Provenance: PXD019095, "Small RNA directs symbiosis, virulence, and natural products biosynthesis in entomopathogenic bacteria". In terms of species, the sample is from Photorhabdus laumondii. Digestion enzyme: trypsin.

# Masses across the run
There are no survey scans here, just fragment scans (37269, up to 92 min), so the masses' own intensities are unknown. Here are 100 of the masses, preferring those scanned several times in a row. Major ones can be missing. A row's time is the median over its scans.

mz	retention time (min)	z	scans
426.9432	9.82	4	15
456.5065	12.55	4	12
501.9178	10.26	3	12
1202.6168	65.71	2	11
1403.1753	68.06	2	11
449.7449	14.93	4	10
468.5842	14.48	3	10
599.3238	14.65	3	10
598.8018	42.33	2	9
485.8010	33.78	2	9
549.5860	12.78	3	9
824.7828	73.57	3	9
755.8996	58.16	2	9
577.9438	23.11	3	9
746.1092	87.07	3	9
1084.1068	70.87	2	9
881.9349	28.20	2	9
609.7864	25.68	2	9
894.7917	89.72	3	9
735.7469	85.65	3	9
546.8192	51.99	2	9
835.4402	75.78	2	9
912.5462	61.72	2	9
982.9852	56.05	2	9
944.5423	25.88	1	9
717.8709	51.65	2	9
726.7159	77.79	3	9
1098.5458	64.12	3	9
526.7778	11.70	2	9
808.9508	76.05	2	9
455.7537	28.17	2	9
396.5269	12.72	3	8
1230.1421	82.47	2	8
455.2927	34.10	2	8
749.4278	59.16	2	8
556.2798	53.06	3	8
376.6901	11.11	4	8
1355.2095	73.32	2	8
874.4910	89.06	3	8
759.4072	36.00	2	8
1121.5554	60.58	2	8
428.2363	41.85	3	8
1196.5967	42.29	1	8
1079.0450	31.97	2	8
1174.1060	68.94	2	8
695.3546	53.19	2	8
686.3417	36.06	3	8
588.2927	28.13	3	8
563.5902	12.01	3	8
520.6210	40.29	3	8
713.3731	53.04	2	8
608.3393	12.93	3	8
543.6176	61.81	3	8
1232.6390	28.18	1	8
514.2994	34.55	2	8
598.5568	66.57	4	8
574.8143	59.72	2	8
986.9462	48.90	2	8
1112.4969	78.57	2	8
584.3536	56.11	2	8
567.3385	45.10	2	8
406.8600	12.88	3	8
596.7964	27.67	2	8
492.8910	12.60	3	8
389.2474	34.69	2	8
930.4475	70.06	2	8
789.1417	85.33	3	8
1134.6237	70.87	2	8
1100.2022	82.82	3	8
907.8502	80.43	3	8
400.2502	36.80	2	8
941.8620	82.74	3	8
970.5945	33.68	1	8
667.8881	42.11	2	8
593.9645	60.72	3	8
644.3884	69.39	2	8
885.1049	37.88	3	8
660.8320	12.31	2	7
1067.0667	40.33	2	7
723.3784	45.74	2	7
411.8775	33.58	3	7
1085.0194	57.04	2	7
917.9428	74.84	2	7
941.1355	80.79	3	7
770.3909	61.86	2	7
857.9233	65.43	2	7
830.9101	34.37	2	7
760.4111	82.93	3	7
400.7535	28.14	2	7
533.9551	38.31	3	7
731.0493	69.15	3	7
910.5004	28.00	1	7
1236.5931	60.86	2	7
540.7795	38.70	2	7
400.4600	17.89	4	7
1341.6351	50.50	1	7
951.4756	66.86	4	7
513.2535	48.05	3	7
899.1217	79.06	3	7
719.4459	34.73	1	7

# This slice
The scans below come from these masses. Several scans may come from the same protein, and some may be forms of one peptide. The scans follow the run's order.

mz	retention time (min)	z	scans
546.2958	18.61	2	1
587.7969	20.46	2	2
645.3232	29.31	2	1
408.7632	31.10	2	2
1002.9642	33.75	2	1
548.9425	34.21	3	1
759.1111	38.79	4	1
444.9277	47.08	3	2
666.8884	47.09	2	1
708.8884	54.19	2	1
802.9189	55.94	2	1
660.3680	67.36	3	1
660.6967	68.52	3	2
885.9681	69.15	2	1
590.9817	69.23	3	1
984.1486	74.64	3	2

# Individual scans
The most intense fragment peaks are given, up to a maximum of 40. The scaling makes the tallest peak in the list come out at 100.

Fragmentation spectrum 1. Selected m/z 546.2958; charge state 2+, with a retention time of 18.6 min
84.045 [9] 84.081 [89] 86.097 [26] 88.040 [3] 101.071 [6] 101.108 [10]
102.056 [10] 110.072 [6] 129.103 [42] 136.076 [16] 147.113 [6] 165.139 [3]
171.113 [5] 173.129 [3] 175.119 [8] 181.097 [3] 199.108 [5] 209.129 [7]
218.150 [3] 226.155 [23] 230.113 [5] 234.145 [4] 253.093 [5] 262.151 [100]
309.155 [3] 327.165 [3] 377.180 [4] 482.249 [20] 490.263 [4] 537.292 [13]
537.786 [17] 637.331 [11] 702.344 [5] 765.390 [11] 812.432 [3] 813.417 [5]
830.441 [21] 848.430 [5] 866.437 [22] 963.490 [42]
Peaks accounted for: 175.12 [y1+ +R], 262.15 [y2+ +S], 377.18 [y3+ +D], 490.26 [y4+ +L], 637.33 [y5+ +F], 765.39 [y6+ +Q], 866.44 [y7+ +T], 963.49 [y8+ +P], 482.25 [y8++], 226.16 [b2+ +KP], 830.44 [b7+], 848.43 [y7-H2O+], 209.13 [b2-NH3+], 812.43 [b7-H2O+], 813.42 [b7-NH3+], 101.11 [a1+], 537.29 [precursor-H2O++], 537.79 [precursor-NH3++], 171.11 [int. PT-CO], 181.10 [int. PT-H2O], 199.11 [int. PT], 230.11 [int. TQ], 309.16 [int. PTQ-H2O], 327.17 [int. PTQ], 702.34 [int. PTQFLD], 84.05 [Q-NH3 immonium], 84.08 [K-NH3 immonium], 86.10 [L/I immonium], 88.04 [D immonium], 101.07 [Q immonium]
Rank 1: KPTQFLDSR, 99%

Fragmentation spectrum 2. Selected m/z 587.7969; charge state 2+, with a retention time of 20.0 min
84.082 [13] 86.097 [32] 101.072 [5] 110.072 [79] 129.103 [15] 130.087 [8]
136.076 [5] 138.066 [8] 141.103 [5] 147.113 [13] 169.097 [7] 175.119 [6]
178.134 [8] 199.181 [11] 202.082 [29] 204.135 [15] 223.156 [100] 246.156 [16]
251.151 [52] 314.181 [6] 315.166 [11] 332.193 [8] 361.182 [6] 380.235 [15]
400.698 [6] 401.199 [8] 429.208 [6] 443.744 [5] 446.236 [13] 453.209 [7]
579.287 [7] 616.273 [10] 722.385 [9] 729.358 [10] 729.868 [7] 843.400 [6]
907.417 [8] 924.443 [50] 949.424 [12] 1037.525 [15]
Peaks accounted for: 147.11 [y1+ +K], 204.14 [y2+ +G], 332.19 [y3+ +Q], 446.24 [y4+ +N], 722.39 [y6+ +YL], 924.44 [y8+ +SD], 1037.53 [y9+ +I], 251.15 [b2+ +HI], 453.21 [b4+ +SD], 616.27 [b5+ +Y], 729.36 [b6+ +L], 843.40 [b7+ +N], 129.10 [y1-H2O+], 130.09 [y1-NH3+], 314.18 [y3-H2O+], 315.17 [y3-NH3+], 429.21 [y4-NH3+], 907.42 [y8-NH3+], 223.16 [a2+], 579.29 [precursor-NH3++], 84.08 [K-NH3 immonium], 86.10 [L/I immonium], 101.07 [Q immonium], 110.07 [H immonium], 136.08 [Y immonium]
Rank 1: HISDYLNQGK, 99%

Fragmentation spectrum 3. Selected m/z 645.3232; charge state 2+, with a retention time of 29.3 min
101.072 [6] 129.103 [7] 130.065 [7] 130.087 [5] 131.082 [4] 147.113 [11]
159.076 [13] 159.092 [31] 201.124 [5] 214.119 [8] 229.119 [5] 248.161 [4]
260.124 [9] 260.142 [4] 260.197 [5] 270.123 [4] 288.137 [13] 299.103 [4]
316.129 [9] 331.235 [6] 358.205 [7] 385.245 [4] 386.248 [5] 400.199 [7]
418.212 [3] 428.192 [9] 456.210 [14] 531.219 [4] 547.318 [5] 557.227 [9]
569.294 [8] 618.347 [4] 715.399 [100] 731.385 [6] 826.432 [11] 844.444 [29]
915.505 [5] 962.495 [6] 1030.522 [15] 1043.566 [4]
Peaks accounted for: 147.11 [y1+ +K], 260.20 [y2+ +I], 331.24 [y3+ +A], 618.35 [y6+ +ASE], 715.40 [y7+ +P], 358.21 [y7++], 844.44 [y8+ +E], 1030.52 [y9+ +W], 159.08 [b2+ +TG], 260.12 [b3+ +T], 129.10 [y1-H2O+], 130.09 [y1-NH3+], 826.43 [y8-H2O+], 428.19 [b4-H2O+], 131.08 [a2+], 260.14 [int. TW-CO], 270.12 [int. TW-H2O], 288.14 [int. TW], 316.13 [int. WE], 456.21 [int. PASEA], 569.29 [int. PASEAI], 159.09 [W immonium]
Rank 1: TGTWEPASEAIK, 99%

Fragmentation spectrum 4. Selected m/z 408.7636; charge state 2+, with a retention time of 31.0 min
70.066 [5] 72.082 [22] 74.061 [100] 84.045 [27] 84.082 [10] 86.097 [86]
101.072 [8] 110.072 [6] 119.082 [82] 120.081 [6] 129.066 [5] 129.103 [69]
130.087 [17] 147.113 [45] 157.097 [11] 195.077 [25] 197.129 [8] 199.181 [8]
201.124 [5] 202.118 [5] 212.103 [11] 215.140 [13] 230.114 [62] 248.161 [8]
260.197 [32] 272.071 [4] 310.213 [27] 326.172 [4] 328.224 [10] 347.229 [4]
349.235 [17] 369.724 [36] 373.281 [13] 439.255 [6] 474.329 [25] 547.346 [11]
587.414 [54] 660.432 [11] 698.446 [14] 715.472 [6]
Peaks accounted for: 147.11 [y1+ +K], 260.20 [y2+ +L], 373.28 [y3+ +L], 474.33 [y4+ +T], 587.41 [y5+ +I], 715.47 [y6+ +Q], 230.11 [b2+ +TQ], 129.10 [y1-H2O+], 130.09 [y1-NH3+], 698.45 [y6-NH3+], 349.24 [y6-H2O++], 212.10 [b2-H2O+], 326.17 [b3-NH3+], 74.06 [a1+], 202.12 [a2+], 197.13 [int. IT-H2O], 215.14 [int. IT], 310.21 [int. ITL-H2O], 328.22 [int. ITL], 84.05 [Q-NH3 immonium], 84.08 [K-NH3 immonium], 86.10 [L/I immonium], 101.07 [Q immonium]
Rank 1: TQITLLK, 99%

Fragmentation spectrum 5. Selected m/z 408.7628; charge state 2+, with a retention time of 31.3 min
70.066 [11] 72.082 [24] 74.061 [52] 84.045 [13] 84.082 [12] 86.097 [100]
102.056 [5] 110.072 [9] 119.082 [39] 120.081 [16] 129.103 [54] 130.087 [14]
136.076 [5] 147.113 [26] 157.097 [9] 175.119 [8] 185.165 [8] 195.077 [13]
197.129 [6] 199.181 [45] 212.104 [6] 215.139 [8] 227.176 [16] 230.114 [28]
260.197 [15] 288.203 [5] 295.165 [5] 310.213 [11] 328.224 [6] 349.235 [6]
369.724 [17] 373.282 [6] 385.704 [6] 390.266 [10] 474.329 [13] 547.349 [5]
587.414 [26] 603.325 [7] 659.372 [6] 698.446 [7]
Same precursor as scan 4 and at about the same time. The peaks in common include that scan's b2+, y1+, y2+, y3+, y4+ and y5+.
Peaks accounted for: 147.11 [y1+ +K], 260.20 [y2+ +L], 373.28 [y3+ +L], 474.33 [y4+ +T], 587.41 [y5+ +I], 230.11 [b2+ +TQ], 129.10 [y1-H2O+], 130.09 [y1-NH3+], 698.45 [y6-NH3+], 349.24 [y6-H2O++], 212.10 [b2-H2O+], 74.06 [a1+], 197.13 [int. IT-H2O], 199.18 [int. LL-CO], 215.14 [int. IT], 227.18 [int. LL], 310.21 [int. ITL-H2O], 328.22 [int. ITL], 84.05 [Q-NH3 immonium], 84.08 [K-NH3 immonium], 86.10 [L/I immonium]
Rank 1: TQITLLK, 99%

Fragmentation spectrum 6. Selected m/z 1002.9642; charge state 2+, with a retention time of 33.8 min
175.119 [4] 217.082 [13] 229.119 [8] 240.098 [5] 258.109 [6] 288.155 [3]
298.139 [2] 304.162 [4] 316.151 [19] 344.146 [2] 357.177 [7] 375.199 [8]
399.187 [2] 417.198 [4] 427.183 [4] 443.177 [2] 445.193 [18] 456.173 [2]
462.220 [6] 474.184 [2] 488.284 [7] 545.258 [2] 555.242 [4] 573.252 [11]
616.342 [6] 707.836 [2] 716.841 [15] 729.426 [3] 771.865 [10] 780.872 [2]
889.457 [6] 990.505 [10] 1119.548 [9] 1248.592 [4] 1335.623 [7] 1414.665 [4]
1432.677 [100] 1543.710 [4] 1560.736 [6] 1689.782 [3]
Peaks accounted for: 175.12 [y1+ +R], 304.16 [y2+ +E], 375.20 [y3+ +A], 488.28 [y4+ +L], 616.34 [y5+ +Q], 729.43 [y6+ +L], 889.46 [y7+ +C(cam)], 990.51 [y8+ +T], 1119.55 [y9+ +E], 1248.59 [y10+ +E], 1335.62 [y11+ +S], 1432.68 [y12+ +P], 716.84 [y12++], 1560.74 [y13+ +Q], 780.87 [y13++], 1689.78 [y14+ +E], 217.08 [b2+ +TD], 316.15 [b3+ +V], 445.19 [b4+ +E], 573.25 [b5+ +Q], 1414.67 [y12-H2O+], 707.84 [y12-H2O++], 1543.71 [y13-NH3+], 771.87 [y13-H2O++], 298.14 [b3-H2O+], 427.18 [b4-H2O+], 555.24 [b5-H2O+], 288.16 [a3+], 417.20 [a4+], 545.26 [a5+], 229.12 [int. VE], 240.10 [int. EQ-H2O], 258.11 [int. EQ], 344.15 [int. DVE], 357.18 [int. VEQ], 443.18 [int. PSEE]
Rank 1: TDVEQPSEETC(cam)LQLAER, 99%

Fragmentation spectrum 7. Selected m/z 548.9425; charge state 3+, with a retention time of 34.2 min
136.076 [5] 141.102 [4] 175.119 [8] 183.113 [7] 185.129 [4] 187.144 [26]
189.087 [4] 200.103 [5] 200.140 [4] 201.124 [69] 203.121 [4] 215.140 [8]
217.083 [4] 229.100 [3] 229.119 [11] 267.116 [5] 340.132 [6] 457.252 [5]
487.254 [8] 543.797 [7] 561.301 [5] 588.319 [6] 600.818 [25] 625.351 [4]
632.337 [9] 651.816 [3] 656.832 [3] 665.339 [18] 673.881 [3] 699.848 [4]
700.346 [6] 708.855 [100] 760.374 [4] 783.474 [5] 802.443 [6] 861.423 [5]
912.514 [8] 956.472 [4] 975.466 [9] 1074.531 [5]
Peaks accounted for: 175.12 [y1+ +R], 457.25 [y4+ +PNA], 487.25 [y8++], 543.80 [y9++ +L], 600.82 [y10++ +N], 665.34 [y11++ +E], 708.86 [y12++ +S], 229.12 [b2+ +DL], 956.47 [y8-NH3+], 656.83 [y11-NH3++], 699.85 [y12-H2O++], 201.12 [a2+], 189.09 [int. SE-CO], 217.08 [int. SE], 700.35 [y12-H2O++ 13C]
Rank 1: DLSENLC(cam)SLRPNAR, 99%

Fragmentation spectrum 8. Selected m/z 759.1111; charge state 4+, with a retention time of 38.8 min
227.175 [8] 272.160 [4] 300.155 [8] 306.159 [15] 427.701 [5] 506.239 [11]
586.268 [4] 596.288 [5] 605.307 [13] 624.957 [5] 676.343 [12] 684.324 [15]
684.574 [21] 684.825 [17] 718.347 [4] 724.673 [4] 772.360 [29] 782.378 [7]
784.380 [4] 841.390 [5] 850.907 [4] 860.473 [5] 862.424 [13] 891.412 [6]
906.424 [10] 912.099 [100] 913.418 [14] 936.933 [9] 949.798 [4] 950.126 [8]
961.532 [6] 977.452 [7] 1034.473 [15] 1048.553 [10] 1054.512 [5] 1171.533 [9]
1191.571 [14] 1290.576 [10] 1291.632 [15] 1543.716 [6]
Peaks accounted for: 306.16 [y2+ +MR], 506.24 [y4+ +AE], 605.31 [y5+ +V], 676.34 [y6+ +A], 862.42 [y7+ +W], 977.45 [y8+ +D], 1034.47 [y9+ +G], 1171.53 [y10+ +H], 586.27 [y10++], 1543.72 [y13+ +PFQ], 772.36 [y13++], 891.41 [y15++ +TH], 912.10 [y23+++], 684.32 [y23++++], 949.80 [y24+++ +I], 300.16 [b3+ +DAI], 724.67 [b19+++], 272.16 [a3+], 684.57 [y23++++ 13C], 684.83 [y23++++ 13C2], 950.13 [y24+++ 13C]
Rank 1: DAIPC(cam)RPTNQVTHPFQHGDWAVAEMR, 90%

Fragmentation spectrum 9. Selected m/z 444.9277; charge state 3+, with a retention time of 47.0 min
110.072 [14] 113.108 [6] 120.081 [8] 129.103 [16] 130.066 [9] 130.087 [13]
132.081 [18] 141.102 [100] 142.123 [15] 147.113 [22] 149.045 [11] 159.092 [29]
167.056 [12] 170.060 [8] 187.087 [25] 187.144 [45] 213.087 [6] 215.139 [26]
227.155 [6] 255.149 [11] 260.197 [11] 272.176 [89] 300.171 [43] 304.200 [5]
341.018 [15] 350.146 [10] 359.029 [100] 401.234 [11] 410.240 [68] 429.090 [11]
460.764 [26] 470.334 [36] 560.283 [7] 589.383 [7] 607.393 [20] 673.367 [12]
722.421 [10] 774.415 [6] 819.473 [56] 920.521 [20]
Peaks accounted for: 147.11 [y1+ +K], 260.20 [y2+ +L], 187.14 [y3++ +L], 470.33 [y4+ +P], 607.39 [y5+ +H], 304.20 [y5++], 722.42 [y6+ +D], 819.47 [y7+ +P], 410.24 [y7++], 920.52 [y8+ +T], 460.76 [y8++], 300.17 [b2+ +LW], 129.10 [y1-H2O+], 130.09 [y1-NH3+], 227.16 [y4-NH3++], 401.23 [y7-H2O++], 272.18 [a2+], 213.09 [int. PD], 215.14 [int. IT], 350.15 [int. PDH], 560.28 [int. PDHPL], 673.37 [int. PDHPLL], 110.07 [H immonium], 159.09 [W immonium]
Rank 1: LWITPDHPLLK, 99%

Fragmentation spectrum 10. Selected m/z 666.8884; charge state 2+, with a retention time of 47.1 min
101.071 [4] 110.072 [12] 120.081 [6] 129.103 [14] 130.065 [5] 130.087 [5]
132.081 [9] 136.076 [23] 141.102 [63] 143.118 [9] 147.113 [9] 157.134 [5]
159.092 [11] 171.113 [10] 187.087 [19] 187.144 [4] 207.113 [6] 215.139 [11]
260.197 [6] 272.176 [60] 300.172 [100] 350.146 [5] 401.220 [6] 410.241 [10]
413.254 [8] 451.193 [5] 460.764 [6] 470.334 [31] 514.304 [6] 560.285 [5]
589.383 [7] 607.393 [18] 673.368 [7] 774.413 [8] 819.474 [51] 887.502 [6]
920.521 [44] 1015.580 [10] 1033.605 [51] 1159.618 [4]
The same neutral mass as scan 9, at another charge and at about the same time. Shared peaks include that scan's y1+, y2+, y4+, y5+, y7+, y7++, y8+ and y8++.
Peaks accounted for: 147.11 [y1+ +K], 260.20 [y2+ +L], 470.33 [y4+ +PL], 607.39 [y5+ +H], 819.47 [y7+ +PD], 410.24 [y7++], 920.52 [y8+ +T], 460.76 [y8++], 1033.61 [y9+ +I], 300.17 [b2+ +LW], 413.25 [b3+ +I], 514.30 [b4+ +T], 129.10 [y1-H2O+], 130.09 [y1-NH3+], 272.18 [a2+], 187.14 [int. IT-CO], 215.14 [int. IT], 350.15 [int. PDH], 401.22 [int. WIT], 451.19 [int. TPDH], 560.29 [int. PDHPL], 673.37 [int. PDHPLL], 110.07 [H immonium], 159.09 [W immonium]
Rank 1: LWITPDHPLLK, 99%

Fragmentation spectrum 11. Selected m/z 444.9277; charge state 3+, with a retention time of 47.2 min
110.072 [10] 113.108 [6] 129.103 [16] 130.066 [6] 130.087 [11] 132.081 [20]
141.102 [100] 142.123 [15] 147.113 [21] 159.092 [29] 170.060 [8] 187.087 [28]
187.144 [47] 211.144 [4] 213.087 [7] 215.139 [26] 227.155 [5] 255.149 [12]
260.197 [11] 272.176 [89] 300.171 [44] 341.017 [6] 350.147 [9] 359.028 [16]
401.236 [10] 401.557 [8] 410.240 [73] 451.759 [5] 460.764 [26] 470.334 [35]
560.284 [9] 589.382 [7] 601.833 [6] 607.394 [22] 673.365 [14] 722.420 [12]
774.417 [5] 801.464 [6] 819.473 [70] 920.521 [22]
The same precursor as scan 9 and at about the same time. The peaks in common include that scan's y3++, y4+, y5+, y6+, y7+, y7++, y8+ and y8++.
Peaks accounted for: 147.11 [y1+ +K], 260.20 [y2+ +L], 187.14 [y3++ +L], 470.33 [y4+ +P], 607.39 [y5+ +H], 722.42 [y6+ +D], 819.47 [y7+ +P], 410.24 [y7++], 920.52 [y8+ +T], 460.76 [y8++], 300.17 [b2+ +LW], 129.10 [y1-H2O+], 130.09 [y1-NH3+], 227.16 [y4-NH3++], 801.46 [y7-H2O+], 401.24 [y7-H2O++], 451.76 [y8-H2O++], 601.83 [y10-NH3++], 272.18 [a2+], 211.14 [int. PL], 213.09 [int. PD], 215.14 [int. IT], 350.15 [int. PDH], 560.28 [int. PDHPL], 673.37 [int. PDHPLL], 110.07 [H immonium], 159.09 [W immonium]
Rank 1: LWITPDHPLLK, 99%

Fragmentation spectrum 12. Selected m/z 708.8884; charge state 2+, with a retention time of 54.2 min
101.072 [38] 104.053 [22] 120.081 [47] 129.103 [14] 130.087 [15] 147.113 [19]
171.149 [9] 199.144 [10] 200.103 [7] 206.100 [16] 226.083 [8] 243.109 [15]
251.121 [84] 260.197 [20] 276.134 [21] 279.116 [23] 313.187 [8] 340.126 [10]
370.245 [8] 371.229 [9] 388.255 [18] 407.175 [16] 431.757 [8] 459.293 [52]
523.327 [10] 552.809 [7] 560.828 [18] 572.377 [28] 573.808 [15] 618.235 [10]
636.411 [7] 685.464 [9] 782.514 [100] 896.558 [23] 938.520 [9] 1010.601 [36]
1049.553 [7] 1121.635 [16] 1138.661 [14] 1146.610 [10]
Peaks accounted for: 147.11 [y1+ +K], 260.20 [y2+ +L], 388.26 [y3+ +Q], 459.29 [y4+ +A], 572.38 [y5+ +L], 685.46 [y6+ +L], 782.51 [y7+ +P], 896.56 [y8+ +N], 1010.60 [y9+ +N], 1138.66 [y10+ +Q], 279.12 [b2+ +MF], 407.18 [b3+ +Q], 129.10 [y1-H2O+], 130.09 [y1-NH3+], 370.25 [y3-H2O+], 371.23 [y3-NH3+], 1121.64 [y10-NH3+], 618.24 [b5-NH3+], 251.12 [a2+], 200.10 [int. AQ], 243.11 [int. QN], 276.13 [int. FQ], 313.19 [int. LAQ], 523.33 [int. PLLAQ], 636.41 [int. PLLAQL], 101.07 [Q immonium], 104.05 [M immonium], 120.08 [F immonium]
Rank 1: MFQNNPLLAQLK, 99%

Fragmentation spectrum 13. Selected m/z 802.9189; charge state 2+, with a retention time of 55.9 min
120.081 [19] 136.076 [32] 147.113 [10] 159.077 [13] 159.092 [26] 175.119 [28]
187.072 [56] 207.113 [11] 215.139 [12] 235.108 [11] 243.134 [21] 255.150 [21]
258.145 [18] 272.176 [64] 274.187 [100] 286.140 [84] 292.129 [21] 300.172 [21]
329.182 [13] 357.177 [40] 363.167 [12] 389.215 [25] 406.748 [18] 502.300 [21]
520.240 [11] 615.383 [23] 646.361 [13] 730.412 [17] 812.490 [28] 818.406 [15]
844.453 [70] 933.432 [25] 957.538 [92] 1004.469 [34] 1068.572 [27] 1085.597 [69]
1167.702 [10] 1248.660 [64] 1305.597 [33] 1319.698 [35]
Peaks accounted for: 175.12 [y1+ +R], 274.19 [y2+ +V], 389.22 [y3+ +D], 502.30 [y4+ +I], 615.38 [y5+ +I], 730.41 [y6+ +D], 844.45 [y7+ +N], 957.54 [y8+ +L], 1085.60 [y9+ +Q], 1248.66 [y10+ +Y], 1319.70 [y11+ +A], 187.07 [b2+ +GE], 286.14 [b3+ +V], 357.18 [b4+ +A], 520.24 [b5+ +Y], 1068.57 [y9-NH3+], 159.08 [a2+], 258.15 [a3+], 329.18 [a4+], 207.11 [int. AY-CO], 235.11 [int. AY], 292.13 [int. YQ], 363.17 [int. AYQ], 136.08 [Y immonium]
Rank 1: GEVAYQLNDIIDVR, 99%

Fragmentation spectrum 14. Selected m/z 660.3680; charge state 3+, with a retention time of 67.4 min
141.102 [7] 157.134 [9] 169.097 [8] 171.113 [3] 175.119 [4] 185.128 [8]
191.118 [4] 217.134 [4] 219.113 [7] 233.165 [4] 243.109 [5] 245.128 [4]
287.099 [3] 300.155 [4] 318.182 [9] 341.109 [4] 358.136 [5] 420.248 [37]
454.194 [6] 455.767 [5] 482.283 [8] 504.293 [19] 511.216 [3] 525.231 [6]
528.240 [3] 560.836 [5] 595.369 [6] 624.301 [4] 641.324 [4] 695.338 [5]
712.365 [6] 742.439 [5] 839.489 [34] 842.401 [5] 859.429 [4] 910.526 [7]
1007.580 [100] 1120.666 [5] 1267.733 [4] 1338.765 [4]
Peaks accounted for: 175.12 [y1+ +R], 482.28 [y4+ +HAV], 595.37 [y5+ +L], 742.44 [y6+ +F], 839.49 [y7+ +P], 420.25 [y7++], 910.53 [y8+ +A], 455.77 [y8++], 1007.58 [y9+ +P], 504.29 [y9++], 1120.67 [y10+ +I], 560.84 [y10++], 1267.73 [y11+ +F], 1338.77 [y12+ +A], 185.13 [b2+ +LA], 300.16 [b3+ +D], 641.32 [b7+], 712.37 [b8+ +A], 859.43 [b9+ +F], 454.19 [b5-NH3+], 525.23 [b6-NH3+], 624.30 [b7-NH3+], 695.34 [b8-NH3+], 842.40 [b9-NH3+], 157.13 [a2+], 141.10 [int. PA-CO], 169.10 [int. PA], 171.11 [int. AV], 191.12 [int. AF-CO], 217.13 [int. PF-CO], 219.11 [int. AF], 243.11 [int. NGA], 245.13 [int. PF], 287.10 [int. DNG], 318.18 [int. VAF], 358.14 [int. ADNG]
Rank 1: LADNGAVAFIPAPFLHAVR, 99%

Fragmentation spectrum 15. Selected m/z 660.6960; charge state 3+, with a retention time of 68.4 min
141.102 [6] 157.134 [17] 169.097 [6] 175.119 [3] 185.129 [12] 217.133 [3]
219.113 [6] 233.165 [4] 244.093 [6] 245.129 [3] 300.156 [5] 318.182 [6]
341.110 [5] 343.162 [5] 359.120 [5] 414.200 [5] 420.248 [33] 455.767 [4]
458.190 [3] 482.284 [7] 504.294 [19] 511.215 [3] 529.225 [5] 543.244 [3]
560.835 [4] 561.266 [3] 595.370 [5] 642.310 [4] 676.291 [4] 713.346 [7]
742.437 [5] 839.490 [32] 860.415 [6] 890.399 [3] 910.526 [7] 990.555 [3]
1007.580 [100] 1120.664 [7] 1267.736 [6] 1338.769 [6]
Relative to scan 14, this peptide measures about 0.98 Da heavier. The peaks in common include that scan's y8+, y8++, y9+, y9++, y10+, y10++, y11+ and y12+. Moved by the same mass: that scan's b7+ to 642.31, b8+ to 713.35, b9+ to 860.42.
Peaks accounted for: 175.12 [y1+ +R], 482.28 [y4+ +HAV], 595.37 [y5+ +L], 742.44 [y6+ +F], 839.49 [y7+ +P], 420.25 [y7++], 910.53 [y8+ +A], 455.77 [y8++], 1007.58 [y9+ +P], 504.29 [y9++], 1120.66 [y10+ +I], 560.84 [y10++], 1267.74 [y11+ +F], 1338.77 [y12+ +A], 185.13 [b2+ +LA], 300.16 [b3+ +D], 543.24 [b6+ +N(deam)GA], 642.31 [b7+ +V], 713.35 [b8+ +A], 860.42 [b9+ +F], 990.56 [y9-NH3+], 157.13 [a2+], 141.10 [int. PA-CO], 169.10 [int. PA], 217.13 [int. PF-CO], 219.11 [int. AF], 244.09 [int. N(deam)GA], 245.13 [int. PF], 318.18 [int. VAF], 343.16 [int. N(deam)GAV], 359.12 [int. ADN(deam)G]
Rank 1: LADN(deam)GAVAFIPAPFLHAVR, 80% / another sequence or form, 20%

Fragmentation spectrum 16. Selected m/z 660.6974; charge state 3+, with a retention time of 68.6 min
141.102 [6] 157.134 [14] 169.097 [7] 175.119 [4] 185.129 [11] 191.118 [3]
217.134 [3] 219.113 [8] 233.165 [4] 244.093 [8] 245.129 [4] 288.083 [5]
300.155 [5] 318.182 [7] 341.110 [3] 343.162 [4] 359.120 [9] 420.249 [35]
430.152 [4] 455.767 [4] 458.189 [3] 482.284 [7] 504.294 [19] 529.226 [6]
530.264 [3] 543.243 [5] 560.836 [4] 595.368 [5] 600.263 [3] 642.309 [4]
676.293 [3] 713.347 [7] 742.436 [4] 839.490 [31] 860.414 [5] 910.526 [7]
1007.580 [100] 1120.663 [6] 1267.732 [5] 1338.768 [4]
Against scan 14, this peptide measures about 0.99 Da heavier. Shared peaks include scan 14's y8+, y8++, y9+, y9++, y10+, y10++, y11+ and y12+. Shifted by that mass: that scan's b7+ to 642.31, b8+ to 713.35, b9+ to 860.41.
Peaks accounted for: 175.12 [y1+ +R], 482.28 [y4+ +HAV], 595.37 [y5+ +L], 742.44 [y6+ +F], 839.49 [y7+ +P], 420.25 [y7++], 910.53 [y8+ +A], 455.77 [y8++], 1007.58 [y9+ +P], 504.29 [y9++], 1120.66 [y10+ +I], 560.84 [y10++], 1267.73 [y11+ +F], 1338.77 [y12+ +A], 185.13 [b2+ +LA], 300.16 [b3+ +D], 543.24 [b6+ +N(deam)GA], 642.31 [b7+ +V], 713.35 [b8+ +A], 860.41 [b9+ +F], 157.13 [a2+], 141.10 [int. PA-CO], 169.10 [int. PA], 191.12 [int. AF-CO], 217.13 [int. PF-CO], 219.11 [int. AF], 244.09 [int. N(deam)GA], 245.13 [int. PF], 288.08 [int. DN(deam)G], 318.18 [int. VAF], 343.16 [int. N(deam)GAV], 359.12 [int. ADN(deam)G]
Rank 1: LADN(deam)GAVAFIPAPFLHAVR, 95%

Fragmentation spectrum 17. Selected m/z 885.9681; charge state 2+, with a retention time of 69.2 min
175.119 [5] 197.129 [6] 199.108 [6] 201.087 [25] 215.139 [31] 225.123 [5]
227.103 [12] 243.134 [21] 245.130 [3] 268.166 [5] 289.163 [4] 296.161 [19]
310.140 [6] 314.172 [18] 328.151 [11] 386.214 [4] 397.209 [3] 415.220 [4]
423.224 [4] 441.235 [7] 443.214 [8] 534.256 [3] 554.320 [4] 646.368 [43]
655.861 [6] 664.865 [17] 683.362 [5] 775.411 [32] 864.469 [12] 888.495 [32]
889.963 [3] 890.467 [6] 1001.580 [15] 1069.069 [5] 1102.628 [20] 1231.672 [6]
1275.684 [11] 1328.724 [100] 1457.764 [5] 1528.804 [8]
Peaks accounted for: 175.12 [y1+ +R], 289.16 [y2+ +N], 646.37 [y5+ +PFL], 775.41 [y6+ +E], 888.50 [y7+ +I], 1001.58 [y8+ +L], 1102.63 [y9+ +T], 1231.67 [y10+ +E], 1328.72 [y11+ +P], 664.87 [y11++], 1457.76 [y12+ +E], 1528.80 [y13+ +A], 243.13 [b2+ +EI], 314.17 [b3+ +A], 443.21 [b4+ +E], 655.86 [y11-H2O++], 225.12 [b2-H2O+], 296.16 [b3-H2O+], 215.14 [a2+], 415.22 [a4+], 199.11 [int. EP-CO], 201.09 [int. AE], 227.10 [int. EP], 245.13 [int. PF], 310.14 [int. PET-H2O], 328.15 [int. PET], 441.24 [int. PETL], 554.32 [int. PETLI], 683.36 [int. PETLIE]
Rank 1: EIAEPETLIEPFLNR, 99%

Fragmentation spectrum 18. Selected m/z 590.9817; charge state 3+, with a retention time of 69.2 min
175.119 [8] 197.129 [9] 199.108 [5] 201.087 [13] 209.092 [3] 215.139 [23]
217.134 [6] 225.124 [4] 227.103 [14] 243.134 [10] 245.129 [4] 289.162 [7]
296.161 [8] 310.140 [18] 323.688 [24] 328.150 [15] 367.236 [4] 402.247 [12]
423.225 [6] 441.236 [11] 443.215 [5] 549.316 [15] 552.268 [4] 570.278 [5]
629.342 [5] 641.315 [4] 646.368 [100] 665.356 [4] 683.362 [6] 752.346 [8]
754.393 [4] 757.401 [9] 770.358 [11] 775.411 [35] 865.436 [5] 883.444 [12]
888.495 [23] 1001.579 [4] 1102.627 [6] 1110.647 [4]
The same neutral mass as scan 17, at another charge and at about the same time. Recurring here: scan 17's b4+, y1+, y2+, y5+, y6+, y7+, y8+ and y9+.
Peaks accounted for: 175.12 [y1+ +R], 289.16 [y2+ +N], 402.25 [y3+ +L], 549.32 [y4+ +F], 646.37 [y5+ +P], 323.69 [y5++], 775.41 [y6+ +E], 888.50 [y7+ +I], 1001.58 [y8+ +L], 1102.63 [y9+ +T], 243.13 [b2+ +EI], 443.22 [b4+ +AE], 770.36 [b7+ +PET], 883.44 [b8+ +L], 629.34 [y5-NH3+], 757.40 [y6-H2O+], 225.12 [b2-H2O+], 296.16 [b3-H2O+], 752.35 [b7-H2O+], 865.44 [b8-H2O+], 215.14 [a2+], 199.11 [int. EP-CO], 201.09 [int. AE], 209.09 [int. EP-H2O], 217.13 [int. PF-CO], 227.10 [int. EP], 245.13 [int. PF], 310.14 [int. PET-H2O], 328.15 [int. PET], 441.24 [int. PETL], 683.36 [int. PETLIE]
Rank 1: EIAEPETLIEPFLNR, 99%

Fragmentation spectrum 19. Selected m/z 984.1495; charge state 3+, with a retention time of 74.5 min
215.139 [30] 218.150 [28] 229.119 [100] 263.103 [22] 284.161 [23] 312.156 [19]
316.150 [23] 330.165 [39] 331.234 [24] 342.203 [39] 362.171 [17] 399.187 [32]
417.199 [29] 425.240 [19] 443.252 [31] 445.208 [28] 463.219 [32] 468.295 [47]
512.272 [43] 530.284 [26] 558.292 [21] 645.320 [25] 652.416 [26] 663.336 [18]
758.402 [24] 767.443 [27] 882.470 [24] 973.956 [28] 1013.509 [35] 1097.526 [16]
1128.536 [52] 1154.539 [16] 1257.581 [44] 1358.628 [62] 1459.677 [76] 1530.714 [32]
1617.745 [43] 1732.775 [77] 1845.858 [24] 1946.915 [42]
Peaks accounted for: 218.15 [y2+ +AK], 331.23 [y3+ +I], 468.30 [y4+ +H], 652.42 [y6+ +AL], 767.44 [y7+ +D], 882.47 [y8+ +D], 1013.51 [y9+ +M], 1128.54 [y10+ +D], 1257.58 [y11+ +E], 1358.63 [y12+ +T], 1459.68 [y13+ +T], 1530.71 [y14+ +A], 1617.75 [y15+ +S], 1732.78 [y16+ +D], 1845.86 [y17+ +I], 1946.92 [y18+ +T], 973.96 [y18++], 1154.54 [y21++ +DFV], 229.12 [b2+ +ID], 342.20 [b3+ +L], 443.25 [b4+ +T], 530.28 [b5+ +S], 758.40 [b7+ +LD], 425.24 [b4-H2O+], 512.27 [b5-H2O+], 215.14 [int. LT], 263.10 [int. DF], 312.16 [int. DLT-H2O], 316.15 [int. SLD], 330.17 [int. DLT], 362.17 [int. DFV], 417.20 [int. DLTS], 463.22 [int. SLDF]
Rank 1: IDLTSLDFVTIDSATTEDMDDALHIAK, 99%

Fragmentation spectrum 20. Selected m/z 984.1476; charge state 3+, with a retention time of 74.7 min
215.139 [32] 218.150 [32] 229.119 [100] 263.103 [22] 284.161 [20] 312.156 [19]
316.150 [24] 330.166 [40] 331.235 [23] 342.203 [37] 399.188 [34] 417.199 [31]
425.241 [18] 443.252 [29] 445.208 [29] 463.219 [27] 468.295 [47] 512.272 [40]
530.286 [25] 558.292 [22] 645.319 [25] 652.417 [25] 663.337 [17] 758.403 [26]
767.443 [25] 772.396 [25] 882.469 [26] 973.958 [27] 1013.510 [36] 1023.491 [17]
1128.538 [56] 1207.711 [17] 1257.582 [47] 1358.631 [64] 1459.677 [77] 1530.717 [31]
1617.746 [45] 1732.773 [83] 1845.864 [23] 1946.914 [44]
Same precursor as scan 19 and at about the same time. Shared peaks include that scan's y12+, y13+, y14+, y15+, y16+, y17+, y18+ and y18++.
Peaks accounted for: 218.15 [y2+ +AK], 331.24 [y3+ +I], 468.30 [y4+ +H], 652.42 [y6+ +AL], 767.44 [y7+ +D], 882.47 [y8+ +D], 1013.51 [y9+ +M], 1128.54 [y10+ +D], 1257.58 [y11+ +E], 1358.63 [y12+ +T], 1459.68 [y13+ +T], 1530.72 [y14+ +A], 1617.75 [y15+ +S], 1732.77 [y16+ +D], 1845.86 [y17+ +I], 1946.91 [y18+ +T], 973.96 [y18++], 1023.49 [y19++ +V], 229.12 [b2+ +ID], 342.20 [b3+ +L], 443.25 [b4+ +T], 530.29 [b5+ +S], 758.40 [b7+ +LD], 425.24 [b4-H2O+], 512.27 [b5-H2O+], 215.14 [int. LT], 263.10 [int. DF], 312.16 [int. DLT-H2O], 316.15 [int. SLD], 330.17 [int. DLT], 417.20 [int. DLTS], 463.22 [int. SLDF]
Rank 1: IDLTSLDFVTIDSATTEDMDDALHIAK, 99%

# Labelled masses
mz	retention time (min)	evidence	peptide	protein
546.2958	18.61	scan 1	KPTQFLDSR	rnb
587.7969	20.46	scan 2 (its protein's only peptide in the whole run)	HISDYLNQGK	IS630-like element ISPlu3 family transposase (A0A6L9JXP6) (rests on one peptide)
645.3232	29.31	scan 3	TGTWEPASEAIK	rnb
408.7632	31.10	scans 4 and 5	TQITLLK	rnb
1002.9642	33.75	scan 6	TDVEQPSEETC(cam)LQLAER	rnb
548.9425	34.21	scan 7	DLSENLC(cam)SLRPNAR	rnb
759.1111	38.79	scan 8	DAIPC(cam)RPTNQVTHPFQHGDWAVAEMR	rnb
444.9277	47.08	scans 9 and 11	LWITPDHPLLK	rnb
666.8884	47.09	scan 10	LWITPDHPLLK	rnb
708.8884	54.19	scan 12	MFQNNPLLAQLK	rnb
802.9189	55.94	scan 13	GEVAYQLNDIIDVR	rnb
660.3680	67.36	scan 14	LADNGAVAFIPAPFLHAVR	rnb
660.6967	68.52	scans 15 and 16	LADN(deam)GAVAFIPAPFLHAVR	rnb
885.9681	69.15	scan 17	EIAEPETLIEPFLNR	rnb
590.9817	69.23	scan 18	EIAEPETLIEPFLNR	rnb
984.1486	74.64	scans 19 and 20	IDLTSLDFVTIDSATTEDMDDALHIAK	rnb

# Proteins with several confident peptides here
- Scans 1, 3, 4, 5, 6, 7, 8, 9, 10, 11, 12, 13, 14, 16, 17, 18, 19 and 20: 12 peptides of Exoribonuclease 2 (rnb, Q7N4F5). These scans cover residues 1-12, 71-85, 99-135, 193-219, 268-281, 326-344, 462-470, 521-537, 583-601 and 617-630 of its 647 residues. Scan 15 may belong here too.